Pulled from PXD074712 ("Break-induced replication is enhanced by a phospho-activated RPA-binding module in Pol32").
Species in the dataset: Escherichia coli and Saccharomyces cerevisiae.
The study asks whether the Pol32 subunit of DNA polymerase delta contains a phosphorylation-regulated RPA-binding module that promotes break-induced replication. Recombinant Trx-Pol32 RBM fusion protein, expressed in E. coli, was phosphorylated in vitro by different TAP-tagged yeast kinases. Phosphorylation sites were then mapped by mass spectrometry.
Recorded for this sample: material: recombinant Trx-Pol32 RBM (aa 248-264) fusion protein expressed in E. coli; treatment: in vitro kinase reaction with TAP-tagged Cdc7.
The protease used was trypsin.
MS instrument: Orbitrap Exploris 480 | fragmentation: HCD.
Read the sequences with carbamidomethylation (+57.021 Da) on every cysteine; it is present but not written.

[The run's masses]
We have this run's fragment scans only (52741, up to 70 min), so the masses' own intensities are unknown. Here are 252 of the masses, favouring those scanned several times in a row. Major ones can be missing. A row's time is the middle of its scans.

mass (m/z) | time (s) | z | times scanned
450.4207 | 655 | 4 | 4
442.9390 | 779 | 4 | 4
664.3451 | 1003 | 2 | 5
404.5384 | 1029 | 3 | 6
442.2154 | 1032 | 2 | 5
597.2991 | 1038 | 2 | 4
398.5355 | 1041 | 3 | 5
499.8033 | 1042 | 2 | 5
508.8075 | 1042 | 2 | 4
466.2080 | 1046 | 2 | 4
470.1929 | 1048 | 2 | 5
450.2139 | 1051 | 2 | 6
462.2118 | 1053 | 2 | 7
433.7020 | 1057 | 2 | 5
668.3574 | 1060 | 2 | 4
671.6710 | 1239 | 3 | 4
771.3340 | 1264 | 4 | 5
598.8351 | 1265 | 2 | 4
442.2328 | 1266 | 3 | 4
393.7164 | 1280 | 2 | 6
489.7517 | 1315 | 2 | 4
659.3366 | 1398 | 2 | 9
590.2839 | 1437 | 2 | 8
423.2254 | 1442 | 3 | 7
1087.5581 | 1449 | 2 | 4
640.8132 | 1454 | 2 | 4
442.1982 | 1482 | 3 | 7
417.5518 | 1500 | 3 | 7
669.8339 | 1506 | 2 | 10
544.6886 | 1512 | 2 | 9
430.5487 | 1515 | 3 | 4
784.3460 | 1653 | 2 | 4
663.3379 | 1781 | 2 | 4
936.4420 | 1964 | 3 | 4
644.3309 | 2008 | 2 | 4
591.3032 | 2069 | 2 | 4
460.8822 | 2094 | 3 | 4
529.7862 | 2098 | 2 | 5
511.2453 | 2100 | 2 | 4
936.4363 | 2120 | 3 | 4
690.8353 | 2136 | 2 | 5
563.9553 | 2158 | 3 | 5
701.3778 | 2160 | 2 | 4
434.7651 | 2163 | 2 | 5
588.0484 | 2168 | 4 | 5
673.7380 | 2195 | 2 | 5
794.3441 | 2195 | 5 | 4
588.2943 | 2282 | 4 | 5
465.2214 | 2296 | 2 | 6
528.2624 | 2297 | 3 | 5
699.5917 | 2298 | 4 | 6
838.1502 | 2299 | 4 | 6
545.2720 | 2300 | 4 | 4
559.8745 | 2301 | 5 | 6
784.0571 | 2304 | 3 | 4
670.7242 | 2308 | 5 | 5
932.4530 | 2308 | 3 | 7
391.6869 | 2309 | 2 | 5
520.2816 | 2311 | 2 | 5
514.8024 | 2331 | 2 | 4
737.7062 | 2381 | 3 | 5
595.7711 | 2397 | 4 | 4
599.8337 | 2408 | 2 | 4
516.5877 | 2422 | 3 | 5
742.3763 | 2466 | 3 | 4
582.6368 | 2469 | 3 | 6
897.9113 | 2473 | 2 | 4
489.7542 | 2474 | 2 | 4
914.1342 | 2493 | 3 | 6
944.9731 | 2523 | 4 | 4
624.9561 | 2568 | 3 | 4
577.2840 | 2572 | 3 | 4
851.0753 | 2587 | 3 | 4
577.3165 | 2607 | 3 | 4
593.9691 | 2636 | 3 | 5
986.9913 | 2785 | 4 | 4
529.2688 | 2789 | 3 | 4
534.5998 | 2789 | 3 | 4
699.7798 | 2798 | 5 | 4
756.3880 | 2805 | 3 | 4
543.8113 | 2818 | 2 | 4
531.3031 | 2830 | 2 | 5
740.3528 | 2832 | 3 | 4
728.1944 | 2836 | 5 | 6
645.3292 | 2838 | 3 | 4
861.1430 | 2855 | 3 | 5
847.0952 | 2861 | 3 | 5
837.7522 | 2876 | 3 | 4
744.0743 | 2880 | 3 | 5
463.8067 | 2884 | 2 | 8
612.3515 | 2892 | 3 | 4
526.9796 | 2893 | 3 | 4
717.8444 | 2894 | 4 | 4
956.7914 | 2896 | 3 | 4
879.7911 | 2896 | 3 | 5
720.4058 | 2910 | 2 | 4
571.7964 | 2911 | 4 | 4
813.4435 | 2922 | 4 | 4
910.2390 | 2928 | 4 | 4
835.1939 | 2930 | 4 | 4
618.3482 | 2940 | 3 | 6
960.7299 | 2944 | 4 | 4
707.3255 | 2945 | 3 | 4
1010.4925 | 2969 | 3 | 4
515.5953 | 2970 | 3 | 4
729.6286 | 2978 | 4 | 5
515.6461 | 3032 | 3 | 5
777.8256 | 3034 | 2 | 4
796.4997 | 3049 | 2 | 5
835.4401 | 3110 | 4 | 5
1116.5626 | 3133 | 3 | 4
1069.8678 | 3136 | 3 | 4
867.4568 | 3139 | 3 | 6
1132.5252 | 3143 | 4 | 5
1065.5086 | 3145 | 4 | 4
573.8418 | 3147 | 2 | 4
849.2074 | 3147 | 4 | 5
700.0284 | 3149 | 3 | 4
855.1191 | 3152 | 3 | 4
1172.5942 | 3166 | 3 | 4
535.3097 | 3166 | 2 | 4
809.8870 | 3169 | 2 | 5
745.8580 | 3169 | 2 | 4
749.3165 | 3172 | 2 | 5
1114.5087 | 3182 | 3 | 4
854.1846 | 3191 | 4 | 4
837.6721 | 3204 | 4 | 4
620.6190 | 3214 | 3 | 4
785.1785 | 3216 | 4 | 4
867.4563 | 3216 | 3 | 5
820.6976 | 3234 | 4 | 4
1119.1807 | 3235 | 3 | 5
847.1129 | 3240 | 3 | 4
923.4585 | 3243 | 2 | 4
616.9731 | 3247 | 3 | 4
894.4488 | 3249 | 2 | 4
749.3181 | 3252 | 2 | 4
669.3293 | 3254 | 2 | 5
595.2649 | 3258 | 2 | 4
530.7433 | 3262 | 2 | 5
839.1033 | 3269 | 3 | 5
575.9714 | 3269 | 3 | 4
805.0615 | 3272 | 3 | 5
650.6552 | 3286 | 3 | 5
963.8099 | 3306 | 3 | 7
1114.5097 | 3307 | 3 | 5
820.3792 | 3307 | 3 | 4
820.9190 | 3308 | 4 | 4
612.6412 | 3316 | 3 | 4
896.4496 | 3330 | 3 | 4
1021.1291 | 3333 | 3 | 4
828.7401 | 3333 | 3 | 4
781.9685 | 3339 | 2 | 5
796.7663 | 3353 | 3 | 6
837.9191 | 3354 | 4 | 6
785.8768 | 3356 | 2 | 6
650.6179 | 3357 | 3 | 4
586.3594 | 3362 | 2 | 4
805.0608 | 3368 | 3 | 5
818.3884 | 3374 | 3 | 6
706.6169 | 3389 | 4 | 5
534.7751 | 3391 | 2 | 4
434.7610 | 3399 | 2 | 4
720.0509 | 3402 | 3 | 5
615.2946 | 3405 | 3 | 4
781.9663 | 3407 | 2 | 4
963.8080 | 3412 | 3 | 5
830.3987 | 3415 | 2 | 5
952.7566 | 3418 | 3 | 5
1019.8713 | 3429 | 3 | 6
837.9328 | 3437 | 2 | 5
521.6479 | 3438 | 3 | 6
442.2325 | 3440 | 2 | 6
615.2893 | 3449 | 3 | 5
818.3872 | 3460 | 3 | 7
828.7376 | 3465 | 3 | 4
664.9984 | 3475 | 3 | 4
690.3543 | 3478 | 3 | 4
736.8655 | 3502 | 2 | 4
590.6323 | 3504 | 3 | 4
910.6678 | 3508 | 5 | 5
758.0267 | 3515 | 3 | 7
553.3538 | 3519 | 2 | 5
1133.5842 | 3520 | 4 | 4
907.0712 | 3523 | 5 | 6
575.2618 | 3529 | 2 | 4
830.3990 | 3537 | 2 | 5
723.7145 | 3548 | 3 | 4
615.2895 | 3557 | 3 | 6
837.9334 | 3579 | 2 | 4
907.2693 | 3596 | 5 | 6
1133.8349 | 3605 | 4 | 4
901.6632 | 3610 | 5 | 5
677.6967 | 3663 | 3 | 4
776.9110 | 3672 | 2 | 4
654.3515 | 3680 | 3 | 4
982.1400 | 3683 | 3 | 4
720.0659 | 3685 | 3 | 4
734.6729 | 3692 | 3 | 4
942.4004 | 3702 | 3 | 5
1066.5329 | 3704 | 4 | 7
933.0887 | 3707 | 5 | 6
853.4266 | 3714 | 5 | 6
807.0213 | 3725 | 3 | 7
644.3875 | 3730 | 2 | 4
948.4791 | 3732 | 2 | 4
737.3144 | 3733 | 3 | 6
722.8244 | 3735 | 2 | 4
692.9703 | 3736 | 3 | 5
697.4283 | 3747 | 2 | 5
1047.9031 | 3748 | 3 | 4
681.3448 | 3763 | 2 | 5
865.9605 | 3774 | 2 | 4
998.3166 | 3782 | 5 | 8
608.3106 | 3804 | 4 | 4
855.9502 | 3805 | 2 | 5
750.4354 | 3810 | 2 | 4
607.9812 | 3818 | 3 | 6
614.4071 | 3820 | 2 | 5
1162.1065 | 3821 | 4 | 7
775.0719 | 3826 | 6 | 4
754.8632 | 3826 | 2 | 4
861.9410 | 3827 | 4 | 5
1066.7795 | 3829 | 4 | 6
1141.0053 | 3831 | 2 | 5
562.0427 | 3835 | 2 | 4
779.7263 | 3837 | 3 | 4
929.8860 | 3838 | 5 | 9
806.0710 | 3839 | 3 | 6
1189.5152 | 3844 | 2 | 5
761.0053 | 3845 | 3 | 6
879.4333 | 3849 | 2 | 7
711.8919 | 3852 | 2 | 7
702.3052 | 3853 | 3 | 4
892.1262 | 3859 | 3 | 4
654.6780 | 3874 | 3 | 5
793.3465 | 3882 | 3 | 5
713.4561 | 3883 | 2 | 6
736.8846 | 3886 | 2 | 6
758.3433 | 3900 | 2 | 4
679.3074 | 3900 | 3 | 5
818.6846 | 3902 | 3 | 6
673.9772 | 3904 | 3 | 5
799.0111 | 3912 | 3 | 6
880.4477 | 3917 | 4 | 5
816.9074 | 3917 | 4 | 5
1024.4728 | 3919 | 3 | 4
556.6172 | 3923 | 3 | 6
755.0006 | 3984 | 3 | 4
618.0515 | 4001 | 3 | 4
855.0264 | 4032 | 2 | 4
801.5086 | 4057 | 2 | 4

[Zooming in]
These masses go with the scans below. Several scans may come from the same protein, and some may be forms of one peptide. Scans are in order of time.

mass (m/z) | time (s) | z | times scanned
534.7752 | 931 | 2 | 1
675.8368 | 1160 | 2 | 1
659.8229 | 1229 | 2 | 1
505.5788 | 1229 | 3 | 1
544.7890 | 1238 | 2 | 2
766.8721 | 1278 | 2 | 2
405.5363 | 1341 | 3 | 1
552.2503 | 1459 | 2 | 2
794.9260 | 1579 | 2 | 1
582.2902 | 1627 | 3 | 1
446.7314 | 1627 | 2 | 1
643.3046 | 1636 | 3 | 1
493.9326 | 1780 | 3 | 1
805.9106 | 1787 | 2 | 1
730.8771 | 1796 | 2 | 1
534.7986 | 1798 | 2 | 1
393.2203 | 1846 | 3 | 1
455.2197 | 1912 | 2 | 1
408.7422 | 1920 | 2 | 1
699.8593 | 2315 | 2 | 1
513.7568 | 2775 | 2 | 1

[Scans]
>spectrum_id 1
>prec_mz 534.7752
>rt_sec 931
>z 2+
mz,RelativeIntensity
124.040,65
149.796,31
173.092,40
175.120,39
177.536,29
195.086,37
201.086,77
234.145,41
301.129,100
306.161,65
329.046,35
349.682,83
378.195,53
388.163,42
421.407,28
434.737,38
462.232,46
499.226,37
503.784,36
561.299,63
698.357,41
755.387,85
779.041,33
Rank 1: AEIGHVSAER (very strong)
Assigned peaks: 173.092 = a2, 175.120 = y1, 195.086 = int. GH, 201.086 = b2, 349.682 = y6^2+, 378.195 = y7^2+, 434.737 = y8^2+, 462.232 = y4, 561.299 = y5, 698.357 = y6, 755.387 = y7

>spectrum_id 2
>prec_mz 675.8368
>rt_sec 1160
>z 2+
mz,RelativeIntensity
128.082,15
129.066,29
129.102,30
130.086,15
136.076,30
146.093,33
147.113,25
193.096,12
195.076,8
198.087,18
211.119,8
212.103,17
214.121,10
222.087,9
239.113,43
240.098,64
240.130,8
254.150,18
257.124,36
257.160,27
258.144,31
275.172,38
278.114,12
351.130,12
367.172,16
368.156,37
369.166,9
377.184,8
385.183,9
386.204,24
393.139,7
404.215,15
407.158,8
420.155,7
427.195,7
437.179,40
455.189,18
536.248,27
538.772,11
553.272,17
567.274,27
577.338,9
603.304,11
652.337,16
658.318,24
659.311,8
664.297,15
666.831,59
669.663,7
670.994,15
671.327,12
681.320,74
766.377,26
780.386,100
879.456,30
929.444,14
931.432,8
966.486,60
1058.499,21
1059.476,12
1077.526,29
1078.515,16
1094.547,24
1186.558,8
Rank 1: QQQSVVNYEQK (very strong)
Assigned peaks: 129.102 = y1-18, 130.086 = y1-17, 136.076 = imm Y, 147.113 = y1, 239.113 = b2-18, 240.098 = b2-17, 257.124 = b2, 257.160 = y2-18, 258.144 = y2-17, 275.172 = y2, 278.114 = int. NY, 367.172 = b3-18, 368.156 = b3-17, 377.184 = int. VNY, 385.183 = b3, 386.204 = y3-18, 404.215 = y3, 407.158 = int. NYE, 455.189 = b4-17, 538.772 = y9-18^2+, 553.272 = b5-18, 567.274 = y4, 652.337 = b6-18, 664.297 = y5-17, 666.831 = p-18^2+, 681.320 = y5, 766.377 = b7-18, 780.386 = y6, 879.456 = y7, 929.444 = b8-18, 966.486 = y8, 1058.499 = b9-18, 1059.476 = b9-17, 1077.526 = y9-17, 1094.547 = y9, 1186.558 = b10-18

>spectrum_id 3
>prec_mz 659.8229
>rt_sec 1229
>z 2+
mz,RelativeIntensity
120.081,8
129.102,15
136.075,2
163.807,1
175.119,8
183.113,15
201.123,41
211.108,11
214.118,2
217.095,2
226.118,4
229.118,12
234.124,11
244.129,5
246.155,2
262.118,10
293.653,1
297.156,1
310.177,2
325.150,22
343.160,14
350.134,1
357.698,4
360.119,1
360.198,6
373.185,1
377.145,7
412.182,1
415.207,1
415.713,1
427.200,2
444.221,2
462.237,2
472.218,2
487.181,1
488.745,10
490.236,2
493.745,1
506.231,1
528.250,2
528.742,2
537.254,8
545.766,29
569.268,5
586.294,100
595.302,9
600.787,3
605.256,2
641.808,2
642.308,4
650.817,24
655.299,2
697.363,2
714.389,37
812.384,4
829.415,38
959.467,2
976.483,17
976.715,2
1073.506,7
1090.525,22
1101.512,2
Rank 1: EVNFDKPENAR (very strong)
Assigned peaks: 120.081 = imm F, 175.119 = y1, 201.123 = a2, 211.108 = b2-18, 214.118 = int. VN, 229.118 = b2, 234.124 = int. NF-28, 244.129 = int. DK, 246.155 = y2, 262.118 = int. NF, 293.653 = y5^2+, 325.150 = b3-18, 343.160 = b3, 357.698 = y6^2+, 360.198 = y3, 377.145 = int. NFD, 412.182 = int. PENA, 415.207 = y7^2+, 415.713 = y7^2+ 13C, 472.218 = b4-18, 488.745 = y8^2+, 545.766 = y9^2+, 569.268 = y5-17, 586.294 = y5, 595.302 = y10^2+, 605.256 = b5, 650.817 = p-18^2+, 697.363 = y6-17, 714.389 = y6, 829.415 = y7, 976.483 = y8, 1090.525 = y9

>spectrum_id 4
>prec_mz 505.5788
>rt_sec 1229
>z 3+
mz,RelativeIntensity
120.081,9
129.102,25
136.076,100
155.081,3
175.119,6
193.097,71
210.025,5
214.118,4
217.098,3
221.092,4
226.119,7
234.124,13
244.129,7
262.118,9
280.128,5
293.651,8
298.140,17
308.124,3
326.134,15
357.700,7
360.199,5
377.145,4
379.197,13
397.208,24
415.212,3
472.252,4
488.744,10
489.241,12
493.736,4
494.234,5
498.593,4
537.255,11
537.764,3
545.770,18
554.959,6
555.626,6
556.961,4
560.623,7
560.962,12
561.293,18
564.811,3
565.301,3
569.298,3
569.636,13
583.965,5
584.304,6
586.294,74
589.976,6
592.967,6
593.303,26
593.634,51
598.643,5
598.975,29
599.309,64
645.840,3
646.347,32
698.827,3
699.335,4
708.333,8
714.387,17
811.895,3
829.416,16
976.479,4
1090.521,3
Relative to scan 3, the neutral mass is about 196.08 Da heavier. Recurring here: scan 3's y6, y6^2+, y7, y7^2+, y8, y8^2+, y9 and y9^2+.
Rank 1: VN(-nh3)EVNFDKPENAR (weak)
Assigned peaks: 120.081 = imm F, 175.119 = y1, 293.651 = y5^2+, 298.140 = a3, 308.124 = b3-18, 326.134 = b3, 357.700 = y6^2+, 360.199 = y3, 377.145 = int. NFD, 415.212 = y7^2+, 488.744 = y8^2+, 489.241 = y4, 537.255 = y9-17^2+, 545.770 = y9^2+, 586.294 = y5, 699.335 = y12-18^2+, 708.333 = y12^2+, 714.387 = y6, 829.416 = y7, 976.479 = y8, 1090.521 = y9

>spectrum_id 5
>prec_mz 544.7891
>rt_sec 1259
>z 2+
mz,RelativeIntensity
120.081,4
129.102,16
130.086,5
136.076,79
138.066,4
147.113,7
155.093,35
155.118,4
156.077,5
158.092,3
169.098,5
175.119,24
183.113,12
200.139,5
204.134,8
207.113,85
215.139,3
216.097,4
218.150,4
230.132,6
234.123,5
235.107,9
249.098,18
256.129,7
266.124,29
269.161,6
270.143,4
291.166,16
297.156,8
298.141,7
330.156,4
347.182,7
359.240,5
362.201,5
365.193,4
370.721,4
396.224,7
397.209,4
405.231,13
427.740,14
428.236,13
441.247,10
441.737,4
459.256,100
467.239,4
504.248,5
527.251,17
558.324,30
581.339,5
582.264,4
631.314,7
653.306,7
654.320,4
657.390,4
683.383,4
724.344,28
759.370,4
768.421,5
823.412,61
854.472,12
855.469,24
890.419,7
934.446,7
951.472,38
Rank 1: AYNT(-h2o)VVPASGK (strong)
Assigned peaks: 129.102 = y1-18, 130.086 = y1-17, 136.076 = imm Y, 147.113 = y1, 155.118 = int. T(-h2o)V-28, 169.098 = int. PA, 183.113 = int. T(-h2o)V, 204.134 = y2, 207.113 = a2, 216.097 = int. ASG, 230.132 = y5^2+, 235.107 = b2, 256.129 = int. PAS, 291.166 = y3, 297.156 = int. NT(-h2o)V, 362.201 = y4, 370.721 = y8^2+, 396.224 = int. NT(-h2o)VV, 427.740 = y9^2+, 441.247 = y5-18, 459.256 = y5, 558.324 = y6, 657.390 = y7, 854.472 = y9

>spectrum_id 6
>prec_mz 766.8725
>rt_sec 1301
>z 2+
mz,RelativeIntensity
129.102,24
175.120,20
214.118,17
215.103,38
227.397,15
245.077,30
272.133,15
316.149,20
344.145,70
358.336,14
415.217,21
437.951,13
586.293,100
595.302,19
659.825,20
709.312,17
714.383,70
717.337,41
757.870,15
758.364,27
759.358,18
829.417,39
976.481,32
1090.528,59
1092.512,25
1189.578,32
Compared with scan 3, this peptide measures about 214.10 Da heavier. Recurring here: scan 3's y1, y5, y6, y7, y7^2+, y8, y9 and y10^2+.
Rank 1: VN(deam)EVNFDKPENAR (very strong)
Assigned peaks: 175.120 = y1, 214.118 = int. VN, 215.103 = b2, 245.077 = int. N(deam)E, 316.149 = a3, 344.145 = b3, 415.217 = y7^2+, 586.293 = y5, 595.302 = y10^2+, 659.825 = y11^2+, 714.383 = y6, 717.337 = y12^2+, 757.870 = p-18^2+, 758.364 = p-17^2+, 829.417 = y7, 976.481 = y8, 1090.528 = y9, 1189.578 = y10

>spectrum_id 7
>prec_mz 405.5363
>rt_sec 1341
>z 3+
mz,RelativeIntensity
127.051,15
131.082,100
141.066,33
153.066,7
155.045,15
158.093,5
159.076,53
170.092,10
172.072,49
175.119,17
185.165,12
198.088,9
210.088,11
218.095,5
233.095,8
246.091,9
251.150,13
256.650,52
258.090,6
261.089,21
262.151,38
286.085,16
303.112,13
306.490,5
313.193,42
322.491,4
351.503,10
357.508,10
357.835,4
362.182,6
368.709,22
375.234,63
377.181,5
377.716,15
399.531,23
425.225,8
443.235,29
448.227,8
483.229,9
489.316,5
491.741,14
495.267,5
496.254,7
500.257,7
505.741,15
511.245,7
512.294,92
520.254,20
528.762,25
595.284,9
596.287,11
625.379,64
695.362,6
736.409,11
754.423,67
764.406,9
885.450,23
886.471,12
Rank 1: GTGNMELHLSR (very strong)
Assigned peaks: 131.082 = a2, 141.066 = b2-18, 158.093 = y1-17, 159.076 = b2, 172.072 = int. GN, 175.119 = y1, 198.088 = b3-18, 218.095 = int. NM-28, 233.095 = int. ME-28, 246.091 = int. NM, 251.150 = int. LH, 256.650 = y4^2+, 261.089 = int. ME, 262.151 = y2, 303.112 = int. GNM, 313.193 = y5^2+, 368.709 = y6-18^2+, 375.234 = y3, 377.716 = y6^2+, 399.531 = p-18^3+, 443.235 = y7^2+, 491.741 = y8-17^2+, 495.267 = y4-17, 500.257 = y8^2+, 512.294 = y4, 520.254 = y9-17^2+, 528.762 = y9^2+, 625.379 = y5, 736.409 = y6-18, 754.423 = y6

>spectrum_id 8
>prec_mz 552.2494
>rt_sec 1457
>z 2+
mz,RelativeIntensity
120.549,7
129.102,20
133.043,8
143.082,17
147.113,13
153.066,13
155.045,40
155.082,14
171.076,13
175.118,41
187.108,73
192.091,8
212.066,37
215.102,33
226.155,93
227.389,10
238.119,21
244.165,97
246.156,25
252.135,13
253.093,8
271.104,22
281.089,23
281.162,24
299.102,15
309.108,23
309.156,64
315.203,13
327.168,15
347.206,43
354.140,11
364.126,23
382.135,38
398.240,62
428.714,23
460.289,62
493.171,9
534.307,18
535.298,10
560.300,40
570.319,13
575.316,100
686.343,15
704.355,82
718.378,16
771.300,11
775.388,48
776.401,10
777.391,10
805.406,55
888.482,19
Rank 1: GN(-nh3)GSTEDLTAR (moderate)
Assigned peaks: 155.045 = b2, 175.118 = y1, 212.066 = b3, 246.156 = y2, 271.104 = a4, 281.089 = b4-18, 299.102 = b4, 347.206 = y3, 382.135 = b5-18, 460.289 = y4, 575.316 = y5, 686.343 = y6-18, 704.355 = y6, 805.406 = y7

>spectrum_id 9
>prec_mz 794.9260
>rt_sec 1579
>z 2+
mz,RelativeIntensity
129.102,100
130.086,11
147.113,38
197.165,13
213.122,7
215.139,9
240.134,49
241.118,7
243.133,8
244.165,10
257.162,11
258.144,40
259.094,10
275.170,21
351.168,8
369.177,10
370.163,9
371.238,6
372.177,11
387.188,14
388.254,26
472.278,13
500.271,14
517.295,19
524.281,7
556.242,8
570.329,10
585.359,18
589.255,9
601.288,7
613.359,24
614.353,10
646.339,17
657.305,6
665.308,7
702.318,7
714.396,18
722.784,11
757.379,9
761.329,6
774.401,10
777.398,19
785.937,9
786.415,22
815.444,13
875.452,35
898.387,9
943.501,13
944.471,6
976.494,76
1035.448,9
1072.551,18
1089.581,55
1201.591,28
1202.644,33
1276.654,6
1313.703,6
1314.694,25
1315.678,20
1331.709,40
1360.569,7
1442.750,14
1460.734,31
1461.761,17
Rank 1: KEELLTTQEELQK (very strong)
Assigned peaks: 129.102 = y1-18, 130.086 = y1-17, 147.113 = y1, 215.139 = int. LT, 240.134 = b2-18, 241.118 = b2-17, 243.133 = int. EL, 257.162 = y2-18, 258.144 = b2, 259.094 = int. EE, 275.170 = y2, 369.177 = b3-18, 370.163 = b3-17, 372.177 = int. EEL, 387.188 = b3, 388.254 = y3, 472.278 = a4, 500.271 = b4, 517.295 = y4, 585.359 = a5, 613.359 = b5, 646.339 = y5, 714.396 = b6, 757.379 = y6-17, 774.401 = y6, 786.415 = p-17^2+, 815.444 = b7, 875.452 = y7, 943.501 = b8, 976.494 = y8, 1072.551 = b9, 1089.581 = y9, 1201.591 = b10, 1202.644 = y10, 1313.703 = y11-18, 1314.694 = b11, 1331.709 = y11, 1442.750 = b12, 1460.734 = y12

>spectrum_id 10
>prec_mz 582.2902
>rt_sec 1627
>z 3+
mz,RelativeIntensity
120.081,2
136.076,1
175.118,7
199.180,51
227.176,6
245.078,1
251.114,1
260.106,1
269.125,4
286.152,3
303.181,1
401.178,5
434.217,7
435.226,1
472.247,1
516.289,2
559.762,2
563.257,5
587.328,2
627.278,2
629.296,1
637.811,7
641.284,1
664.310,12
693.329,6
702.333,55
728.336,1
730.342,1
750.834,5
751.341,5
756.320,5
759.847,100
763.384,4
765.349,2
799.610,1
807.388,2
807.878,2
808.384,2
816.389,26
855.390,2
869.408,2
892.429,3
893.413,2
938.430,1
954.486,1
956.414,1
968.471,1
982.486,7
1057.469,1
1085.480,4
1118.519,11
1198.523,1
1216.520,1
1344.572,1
Rank 1: LIDERPEEVTEMQR (very strong)
Assigned peaks: 175.118 = y1, 199.180 = a2, 227.176 = b2, 245.078 = int. DE, 260.106 = int. MQ, 286.152 = y2-17, 303.181 = y2, 401.178 = int. DER, 434.217 = y3, 559.762 = y9^2+, 563.257 = y4, 629.296 = y10-17^2+, 637.811 = y10^2+, 664.310 = y5, 693.329 = y11-18^2+, 702.333 = y11^2+, 750.834 = y12-18^2+, 751.341 = y12-17^2+, 759.847 = y12^2+, 763.384 = y6, 807.388 = y13-18^2+, 807.878 = y13-17^2+, 808.384 = y13-17^2+ 13C, 816.389 = y13^2+, 892.429 = y7, 954.486 = a8, 982.486 = b8, 1118.519 = y9

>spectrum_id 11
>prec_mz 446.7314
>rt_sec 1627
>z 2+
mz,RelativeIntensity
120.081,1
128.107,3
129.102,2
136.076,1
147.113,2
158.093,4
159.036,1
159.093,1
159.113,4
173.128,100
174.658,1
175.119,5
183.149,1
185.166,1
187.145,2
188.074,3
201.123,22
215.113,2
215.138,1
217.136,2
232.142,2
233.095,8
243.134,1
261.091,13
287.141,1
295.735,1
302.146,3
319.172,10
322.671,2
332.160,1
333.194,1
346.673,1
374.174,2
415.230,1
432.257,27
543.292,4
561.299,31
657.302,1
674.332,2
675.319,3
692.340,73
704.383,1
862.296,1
Rank 1: SIMELSGR (very strong)
Assigned peaks: 158.093 = y1-17, 173.128 = a2, 175.119 = y1, 201.123 = b2, 215.113 = y2-17, 215.138 = int. EL-28, 232.142 = y2, 233.095 = int. ME-28, 243.134 = int. EL, 261.091 = int. ME, 302.146 = y3-17, 319.172 = y3, 346.673 = y6^2+, 374.174 = int. IME, 415.230 = y4-17, 432.257 = y4, 543.292 = y5-18, 561.299 = y5, 674.332 = y6-18, 675.319 = y6-17, 692.340 = y6

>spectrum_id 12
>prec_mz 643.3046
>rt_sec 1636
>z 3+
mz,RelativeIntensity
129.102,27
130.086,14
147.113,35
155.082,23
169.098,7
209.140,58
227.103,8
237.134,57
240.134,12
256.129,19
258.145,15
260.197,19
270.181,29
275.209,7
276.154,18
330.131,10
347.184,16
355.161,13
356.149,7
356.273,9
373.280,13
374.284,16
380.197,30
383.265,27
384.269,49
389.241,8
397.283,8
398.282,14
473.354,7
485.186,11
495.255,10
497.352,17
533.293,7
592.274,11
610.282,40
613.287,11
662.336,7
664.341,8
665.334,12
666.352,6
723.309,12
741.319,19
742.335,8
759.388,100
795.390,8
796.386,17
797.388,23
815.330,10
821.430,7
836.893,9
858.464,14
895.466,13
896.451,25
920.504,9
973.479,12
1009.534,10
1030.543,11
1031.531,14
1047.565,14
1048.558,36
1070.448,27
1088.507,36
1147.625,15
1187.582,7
Rank 1: PGTPAADMVDDVPEEEKK (very strong)
Assigned peaks: 129.102 = y1-18, 130.086 = y1-17, 147.113 = y1, 155.082 = b2, 240.134 = int. PAA, 256.129 = b3, 258.145 = y4-18^2+, 275.209 = y2, 330.131 = int. VDD, 355.161 = int. PAAD, 380.197 = y6^2+, 485.186 = int. PEEE, 495.255 = b6, 533.293 = y4, 592.274 = b7-18, 610.282 = b7, 613.287 = int. PEEEK, 662.336 = y5, 723.309 = b8-18, 741.319 = b8, 759.388 = y6, 836.893 = y15^2+, 858.464 = y7, 973.479 = y8, 1070.448 = b11, 1088.507 = y9, 1187.582 = y10

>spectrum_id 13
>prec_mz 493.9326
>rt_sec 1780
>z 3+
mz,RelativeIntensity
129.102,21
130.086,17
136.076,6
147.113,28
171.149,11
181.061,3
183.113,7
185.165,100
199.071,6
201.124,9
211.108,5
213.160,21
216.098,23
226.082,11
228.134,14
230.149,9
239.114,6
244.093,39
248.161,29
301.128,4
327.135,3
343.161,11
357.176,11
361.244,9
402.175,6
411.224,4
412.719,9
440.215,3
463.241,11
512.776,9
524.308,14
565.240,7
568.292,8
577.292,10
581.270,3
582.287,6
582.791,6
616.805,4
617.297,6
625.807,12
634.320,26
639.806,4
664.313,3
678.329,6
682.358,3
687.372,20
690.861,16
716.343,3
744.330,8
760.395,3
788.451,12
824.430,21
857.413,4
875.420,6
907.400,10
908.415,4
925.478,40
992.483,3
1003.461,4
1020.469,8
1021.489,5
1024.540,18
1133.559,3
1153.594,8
Rank 1: VLNEVTHYYLTK (very strong)
Assigned peaks: 129.102 = y1-18, 130.086 = y1-17, 136.076 = imm Y, 147.113 = y1, 183.113 = int. VT-18, 185.165 = a2, 201.124 = int. VT, 213.160 = b2, 216.098 = int. NE-28, 226.082 = int. NE-18, 228.134 = int. LN, 230.149 = y2-18, 239.114 = int. TH, 244.093 = int. NE, 248.161 = y2, 301.128 = int. HY, 327.135 = int. YY, 343.161 = int. NEV, 357.176 = int. LNE, 361.244 = y3, 402.175 = int. THY, 412.719 = y6^2+, 440.215 = int. YYL, 463.241 = y7^2+, 512.776 = y8^2+, 524.308 = y4, 565.240 = int. THYY, 568.292 = y9-18^2+, 625.807 = y10-17^2+, 634.320 = y10^2+, 687.372 = y5, 690.861 = y11^2+, 824.430 = y6, 925.478 = y7, 1024.540 = y8, 1153.594 = y9

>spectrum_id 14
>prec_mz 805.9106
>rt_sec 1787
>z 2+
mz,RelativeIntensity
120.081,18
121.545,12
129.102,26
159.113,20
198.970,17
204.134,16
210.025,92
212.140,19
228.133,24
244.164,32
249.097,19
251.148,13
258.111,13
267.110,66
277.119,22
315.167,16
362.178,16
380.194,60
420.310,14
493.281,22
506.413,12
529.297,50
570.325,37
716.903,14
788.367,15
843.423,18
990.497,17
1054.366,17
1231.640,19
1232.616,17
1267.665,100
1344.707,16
Rank 1: EHLIQFGGAEPVEGK (very strong)
Assigned peaks: 120.081 = imm F, 129.102 = y1-18, 204.134 = y2, 249.097 = b2-18, 258.111 = int. GAE, 267.110 = b2, 315.167 = y3-18, 362.178 = b3-18, 380.194 = b3, 493.281 = b4, 529.297 = y5, 843.423 = y9, 990.497 = y10, 1231.640 = y12, 1344.707 = y13

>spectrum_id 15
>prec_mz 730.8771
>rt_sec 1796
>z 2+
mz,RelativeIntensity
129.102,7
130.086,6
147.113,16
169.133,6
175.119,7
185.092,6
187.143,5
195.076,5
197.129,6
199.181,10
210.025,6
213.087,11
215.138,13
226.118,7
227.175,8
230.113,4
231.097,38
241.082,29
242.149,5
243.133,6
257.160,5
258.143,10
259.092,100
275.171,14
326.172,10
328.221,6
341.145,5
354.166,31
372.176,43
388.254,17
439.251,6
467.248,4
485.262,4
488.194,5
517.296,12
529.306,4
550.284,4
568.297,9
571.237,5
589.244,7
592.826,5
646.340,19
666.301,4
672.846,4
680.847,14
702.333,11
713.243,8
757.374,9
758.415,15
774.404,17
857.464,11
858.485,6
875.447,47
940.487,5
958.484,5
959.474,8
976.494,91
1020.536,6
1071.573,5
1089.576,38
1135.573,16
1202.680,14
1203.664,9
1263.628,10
Compared with scan 9, the neutral mass is about 128.10 Da lighter. The peaks in common include that scan's y2, y3, y4, y5, y6, y7, y8 and y9. Moved by the same mass: scan 9's b3 to 259.092 (b2 here), b4 to 372.176 (b3 here), b5 to 485.262 (b4 here).
Rank 1: EELLTTQEELQK (very strong)
Assigned peaks: 129.102 = y1-18, 130.086 = y1-17, 147.113 = y1, 187.143 = int. LT-28, 199.181 = int. LL-28, 215.138 = int. LT, 227.175 = int. LL, 230.113 = int. TQ, 231.097 = a2, 241.082 = b2-18, 242.149 = int. LQ, 243.133 = int. EL, 257.160 = y2-18, 258.143 = y2-17, 259.092 = b2, 275.171 = y2, 328.221 = int. LLT, 354.166 = b3-18, 372.176 = b3, 388.254 = y3, 467.248 = b4-18, 485.262 = b4, 517.296 = y4, 568.297 = b5-18, 592.826 = y10-18^2+, 646.340 = y5, 757.374 = y6-17, 774.404 = y6, 875.447 = y7, 958.484 = y8-18, 959.474 = y8-17, 976.494 = y8, 1071.573 = y9-18, 1089.576 = y9
Looks chimeric with: VPQDYVTQSGPLR (2+, m/z 730.38): 175.119 = y1, 197.129 = b2, 529.306 = y5, 758.415 = y7, 1135.573 = y10, 1263.628 = y11

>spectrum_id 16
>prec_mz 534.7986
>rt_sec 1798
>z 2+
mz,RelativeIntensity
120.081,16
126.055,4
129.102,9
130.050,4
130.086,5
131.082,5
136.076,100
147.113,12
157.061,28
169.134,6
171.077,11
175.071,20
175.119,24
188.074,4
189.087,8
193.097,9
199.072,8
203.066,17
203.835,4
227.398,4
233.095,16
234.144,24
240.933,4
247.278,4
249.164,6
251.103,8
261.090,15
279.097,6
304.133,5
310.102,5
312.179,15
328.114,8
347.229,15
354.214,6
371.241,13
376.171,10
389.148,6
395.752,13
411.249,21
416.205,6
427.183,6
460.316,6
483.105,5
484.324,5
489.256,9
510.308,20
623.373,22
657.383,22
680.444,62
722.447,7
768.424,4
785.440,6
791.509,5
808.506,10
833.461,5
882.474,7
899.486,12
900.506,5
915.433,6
Rank 1: MEQPVIPVR (very strong)
Assigned peaks: 175.119 = y1, 233.095 = a2, 261.090 = b2, 354.214 = y3-17, 371.241 = y3, 389.148 = b3, 484.324 = y4, 680.444 = y6, 808.506 = y7

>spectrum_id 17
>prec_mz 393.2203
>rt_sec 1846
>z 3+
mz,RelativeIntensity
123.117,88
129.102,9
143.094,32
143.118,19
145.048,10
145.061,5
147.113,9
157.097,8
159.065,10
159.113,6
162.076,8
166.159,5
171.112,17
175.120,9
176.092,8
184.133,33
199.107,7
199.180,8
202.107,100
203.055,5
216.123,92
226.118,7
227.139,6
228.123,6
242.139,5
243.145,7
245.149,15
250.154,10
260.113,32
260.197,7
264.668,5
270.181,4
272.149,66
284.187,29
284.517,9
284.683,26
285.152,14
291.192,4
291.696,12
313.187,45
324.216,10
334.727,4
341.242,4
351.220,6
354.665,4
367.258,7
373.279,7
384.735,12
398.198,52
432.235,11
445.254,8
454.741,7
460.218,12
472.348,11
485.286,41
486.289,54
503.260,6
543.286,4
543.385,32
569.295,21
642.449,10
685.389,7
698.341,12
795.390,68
Rank 1: VGLLPEHAWR (very strong)
Assigned peaks: 129.102 = a2, 157.097 = b2, 175.120 = y1, 270.181 = b3, 285.152 = y4^2+, 398.198 = y6^2+, 432.235 = y3, 454.741 = y7^2+, 569.295 = y4, 698.341 = y5, 795.390 = y6

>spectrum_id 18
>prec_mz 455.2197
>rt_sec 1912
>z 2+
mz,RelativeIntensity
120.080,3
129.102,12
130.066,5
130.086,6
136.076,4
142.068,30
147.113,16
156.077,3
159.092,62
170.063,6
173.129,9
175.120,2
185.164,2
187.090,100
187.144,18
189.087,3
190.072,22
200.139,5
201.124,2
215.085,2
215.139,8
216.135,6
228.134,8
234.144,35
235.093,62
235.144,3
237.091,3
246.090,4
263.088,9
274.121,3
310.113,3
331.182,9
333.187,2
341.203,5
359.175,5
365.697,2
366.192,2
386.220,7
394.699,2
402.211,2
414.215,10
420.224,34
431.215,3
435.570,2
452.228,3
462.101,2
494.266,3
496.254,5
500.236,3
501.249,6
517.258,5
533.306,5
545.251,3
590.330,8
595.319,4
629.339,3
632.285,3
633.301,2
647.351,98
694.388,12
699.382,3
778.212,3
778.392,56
Rank 1: MMGGLWSK (very strong)
Assigned peaks: 129.102 = y1-18, 130.086 = y1-17, 147.113 = y1, 159.092 = imm W, 216.135 = y2-18, 228.134 = int. GGL, 234.144 = y2, 235.093 = a2, 246.090 = int. MGG, 263.088 = b2, 274.121 = int. WS, 359.175 = int. MGGL, 402.211 = y3-18, 414.215 = int. GGLW, 420.224 = y3, 533.306 = y4, 590.330 = y5, 629.339 = y6-18, 647.351 = y6, 778.392 = y7

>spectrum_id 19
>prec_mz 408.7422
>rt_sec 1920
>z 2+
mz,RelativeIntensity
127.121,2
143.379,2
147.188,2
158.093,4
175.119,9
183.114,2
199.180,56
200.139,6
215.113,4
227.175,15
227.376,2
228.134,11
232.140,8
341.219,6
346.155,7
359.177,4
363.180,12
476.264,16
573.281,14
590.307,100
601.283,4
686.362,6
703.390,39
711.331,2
Rank 1: ILNLMGR (very strong)
Assigned peaks: 158.093 = y1-17, 175.119 = y1, 199.180 = a2, 200.139 = int. LN-28, 215.113 = y2-17, 227.175 = b2, 228.134 = int. LN, 232.140 = y2, 341.219 = b3, 346.155 = y3-17, 359.177 = int. NLM, 363.180 = y3, 476.264 = y4, 573.281 = y5-17, 590.307 = y5, 686.362 = y6-17, 703.390 = y6

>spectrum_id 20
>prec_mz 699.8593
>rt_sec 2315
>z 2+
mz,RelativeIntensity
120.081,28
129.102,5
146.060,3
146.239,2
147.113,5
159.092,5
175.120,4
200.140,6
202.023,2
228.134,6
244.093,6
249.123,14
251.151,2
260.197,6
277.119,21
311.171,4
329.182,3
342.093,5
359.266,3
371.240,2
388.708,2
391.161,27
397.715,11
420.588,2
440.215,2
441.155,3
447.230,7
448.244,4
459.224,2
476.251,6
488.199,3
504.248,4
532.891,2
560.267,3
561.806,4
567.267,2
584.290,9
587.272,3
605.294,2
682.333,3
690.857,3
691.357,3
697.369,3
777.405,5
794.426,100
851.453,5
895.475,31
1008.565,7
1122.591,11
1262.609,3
Rank 1: FENLTPLHANSR (very strong)
Assigned peaks: 120.081 = imm F, 175.120 = y1, 200.140 = int. NL-28, 228.134 = int. NL, 244.093 = int. EN, 249.123 = a2, 251.151 = int. LH, 277.119 = b2, 311.171 = int. NLT-18, 329.182 = int. NLT, 388.708 = y7-18^2+, 391.161 = b3, 397.715 = y7^2+, 447.230 = y4, 448.244 = y8^2+, 476.251 = a4, 504.248 = b4, 561.806 = y10^2+, 567.267 = y5-17, 584.290 = y5, 587.272 = b5-18, 605.294 = b5, 690.857 = p-18^2+, 691.357 = p-17^2+, 697.369 = y6, 777.405 = y7-17, 794.426 = y7, 895.475 = y8, 1008.565 = y9, 1122.591 = y10

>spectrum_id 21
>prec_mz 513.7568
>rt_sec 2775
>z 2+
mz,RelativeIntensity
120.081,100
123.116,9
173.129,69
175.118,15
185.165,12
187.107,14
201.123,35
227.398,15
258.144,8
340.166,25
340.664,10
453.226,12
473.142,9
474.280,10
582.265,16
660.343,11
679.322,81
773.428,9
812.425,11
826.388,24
Rank 1: SLFPEMFR (very strong)
Assigned peaks: 120.081 = imm F, 173.129 = a2, 175.118 = y1, 201.123 = b2, 340.166 = y5^2+, 453.226 = y3, 582.265 = y4, 679.322 = y5, 826.388 = y6

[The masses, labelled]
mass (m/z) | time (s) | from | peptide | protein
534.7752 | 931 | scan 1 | AEIGHVSAER | glk
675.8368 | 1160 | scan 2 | QQQSVVNYEQK | cusC
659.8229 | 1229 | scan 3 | EVNFDKPENAR | rho
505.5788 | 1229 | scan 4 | VN(-nh3)EVNFDKPENAR (uncertain) | rho, if the peptide is right
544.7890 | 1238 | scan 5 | AYNT(-h2o)VVPASGK | rho
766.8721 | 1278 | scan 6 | VN(deam)EVNFDKPENAR | rho
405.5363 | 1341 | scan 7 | GTGNMELHLSR | rho
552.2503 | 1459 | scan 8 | GN(-nh3)GSTEDLTAR (uncertain) | rho, if the peptide is right
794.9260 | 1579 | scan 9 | KEELLTTQEELQK | rho
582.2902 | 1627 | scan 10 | LIDERPEEVTEMQR | rho
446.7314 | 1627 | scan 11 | SIMELSGR | miaB
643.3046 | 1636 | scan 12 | PGTPAADMVDDVPEEEKK | miaB
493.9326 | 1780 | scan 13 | VLNEVTHYYLTK | acrB
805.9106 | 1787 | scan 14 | EHLIQFGGAEPVEGK | glk
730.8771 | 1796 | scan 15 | EELLTTQEELQK | rho
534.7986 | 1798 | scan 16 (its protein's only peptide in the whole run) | MEQPVIPVR | mcrC (rests on one peptide)
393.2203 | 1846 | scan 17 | VGLLPEHAWR | gsiA
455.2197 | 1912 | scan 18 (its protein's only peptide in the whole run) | MMGGLWSK | nuoM (rests on one peptide)
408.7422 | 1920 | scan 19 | ILNLMGR | miaB
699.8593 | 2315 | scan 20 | FENLTPLHANSR | rho
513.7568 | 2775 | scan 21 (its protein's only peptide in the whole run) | SLFPEMFR | trmD (rests on one peptide)

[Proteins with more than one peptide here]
- Scans 1 and 14: 2 peptides of Glucokinase (glk, P0A6V9). These scans cover residues 114-128 and 179-188 of its 321 residues.
- Scans 3, 5, 6, 7, 9, 10, 15 and 20: 8 peptides of Transcription termination factor Rho (rho, P0AG32). These scans cover residues 116-128, 133-144, 208-221, 273-283, 337-347 and 367-379 of its 419 residues. Scans 4 and 8 may belong here too.
- Scans 11, 12 and 19: 3 peptides of tRNA-2-methylthio-N(6)-dimethylallyladenosine synthase (miaB, P0AEI3). These scans cover residues 273-279, 342-359 and 396-403 of its 474 residues.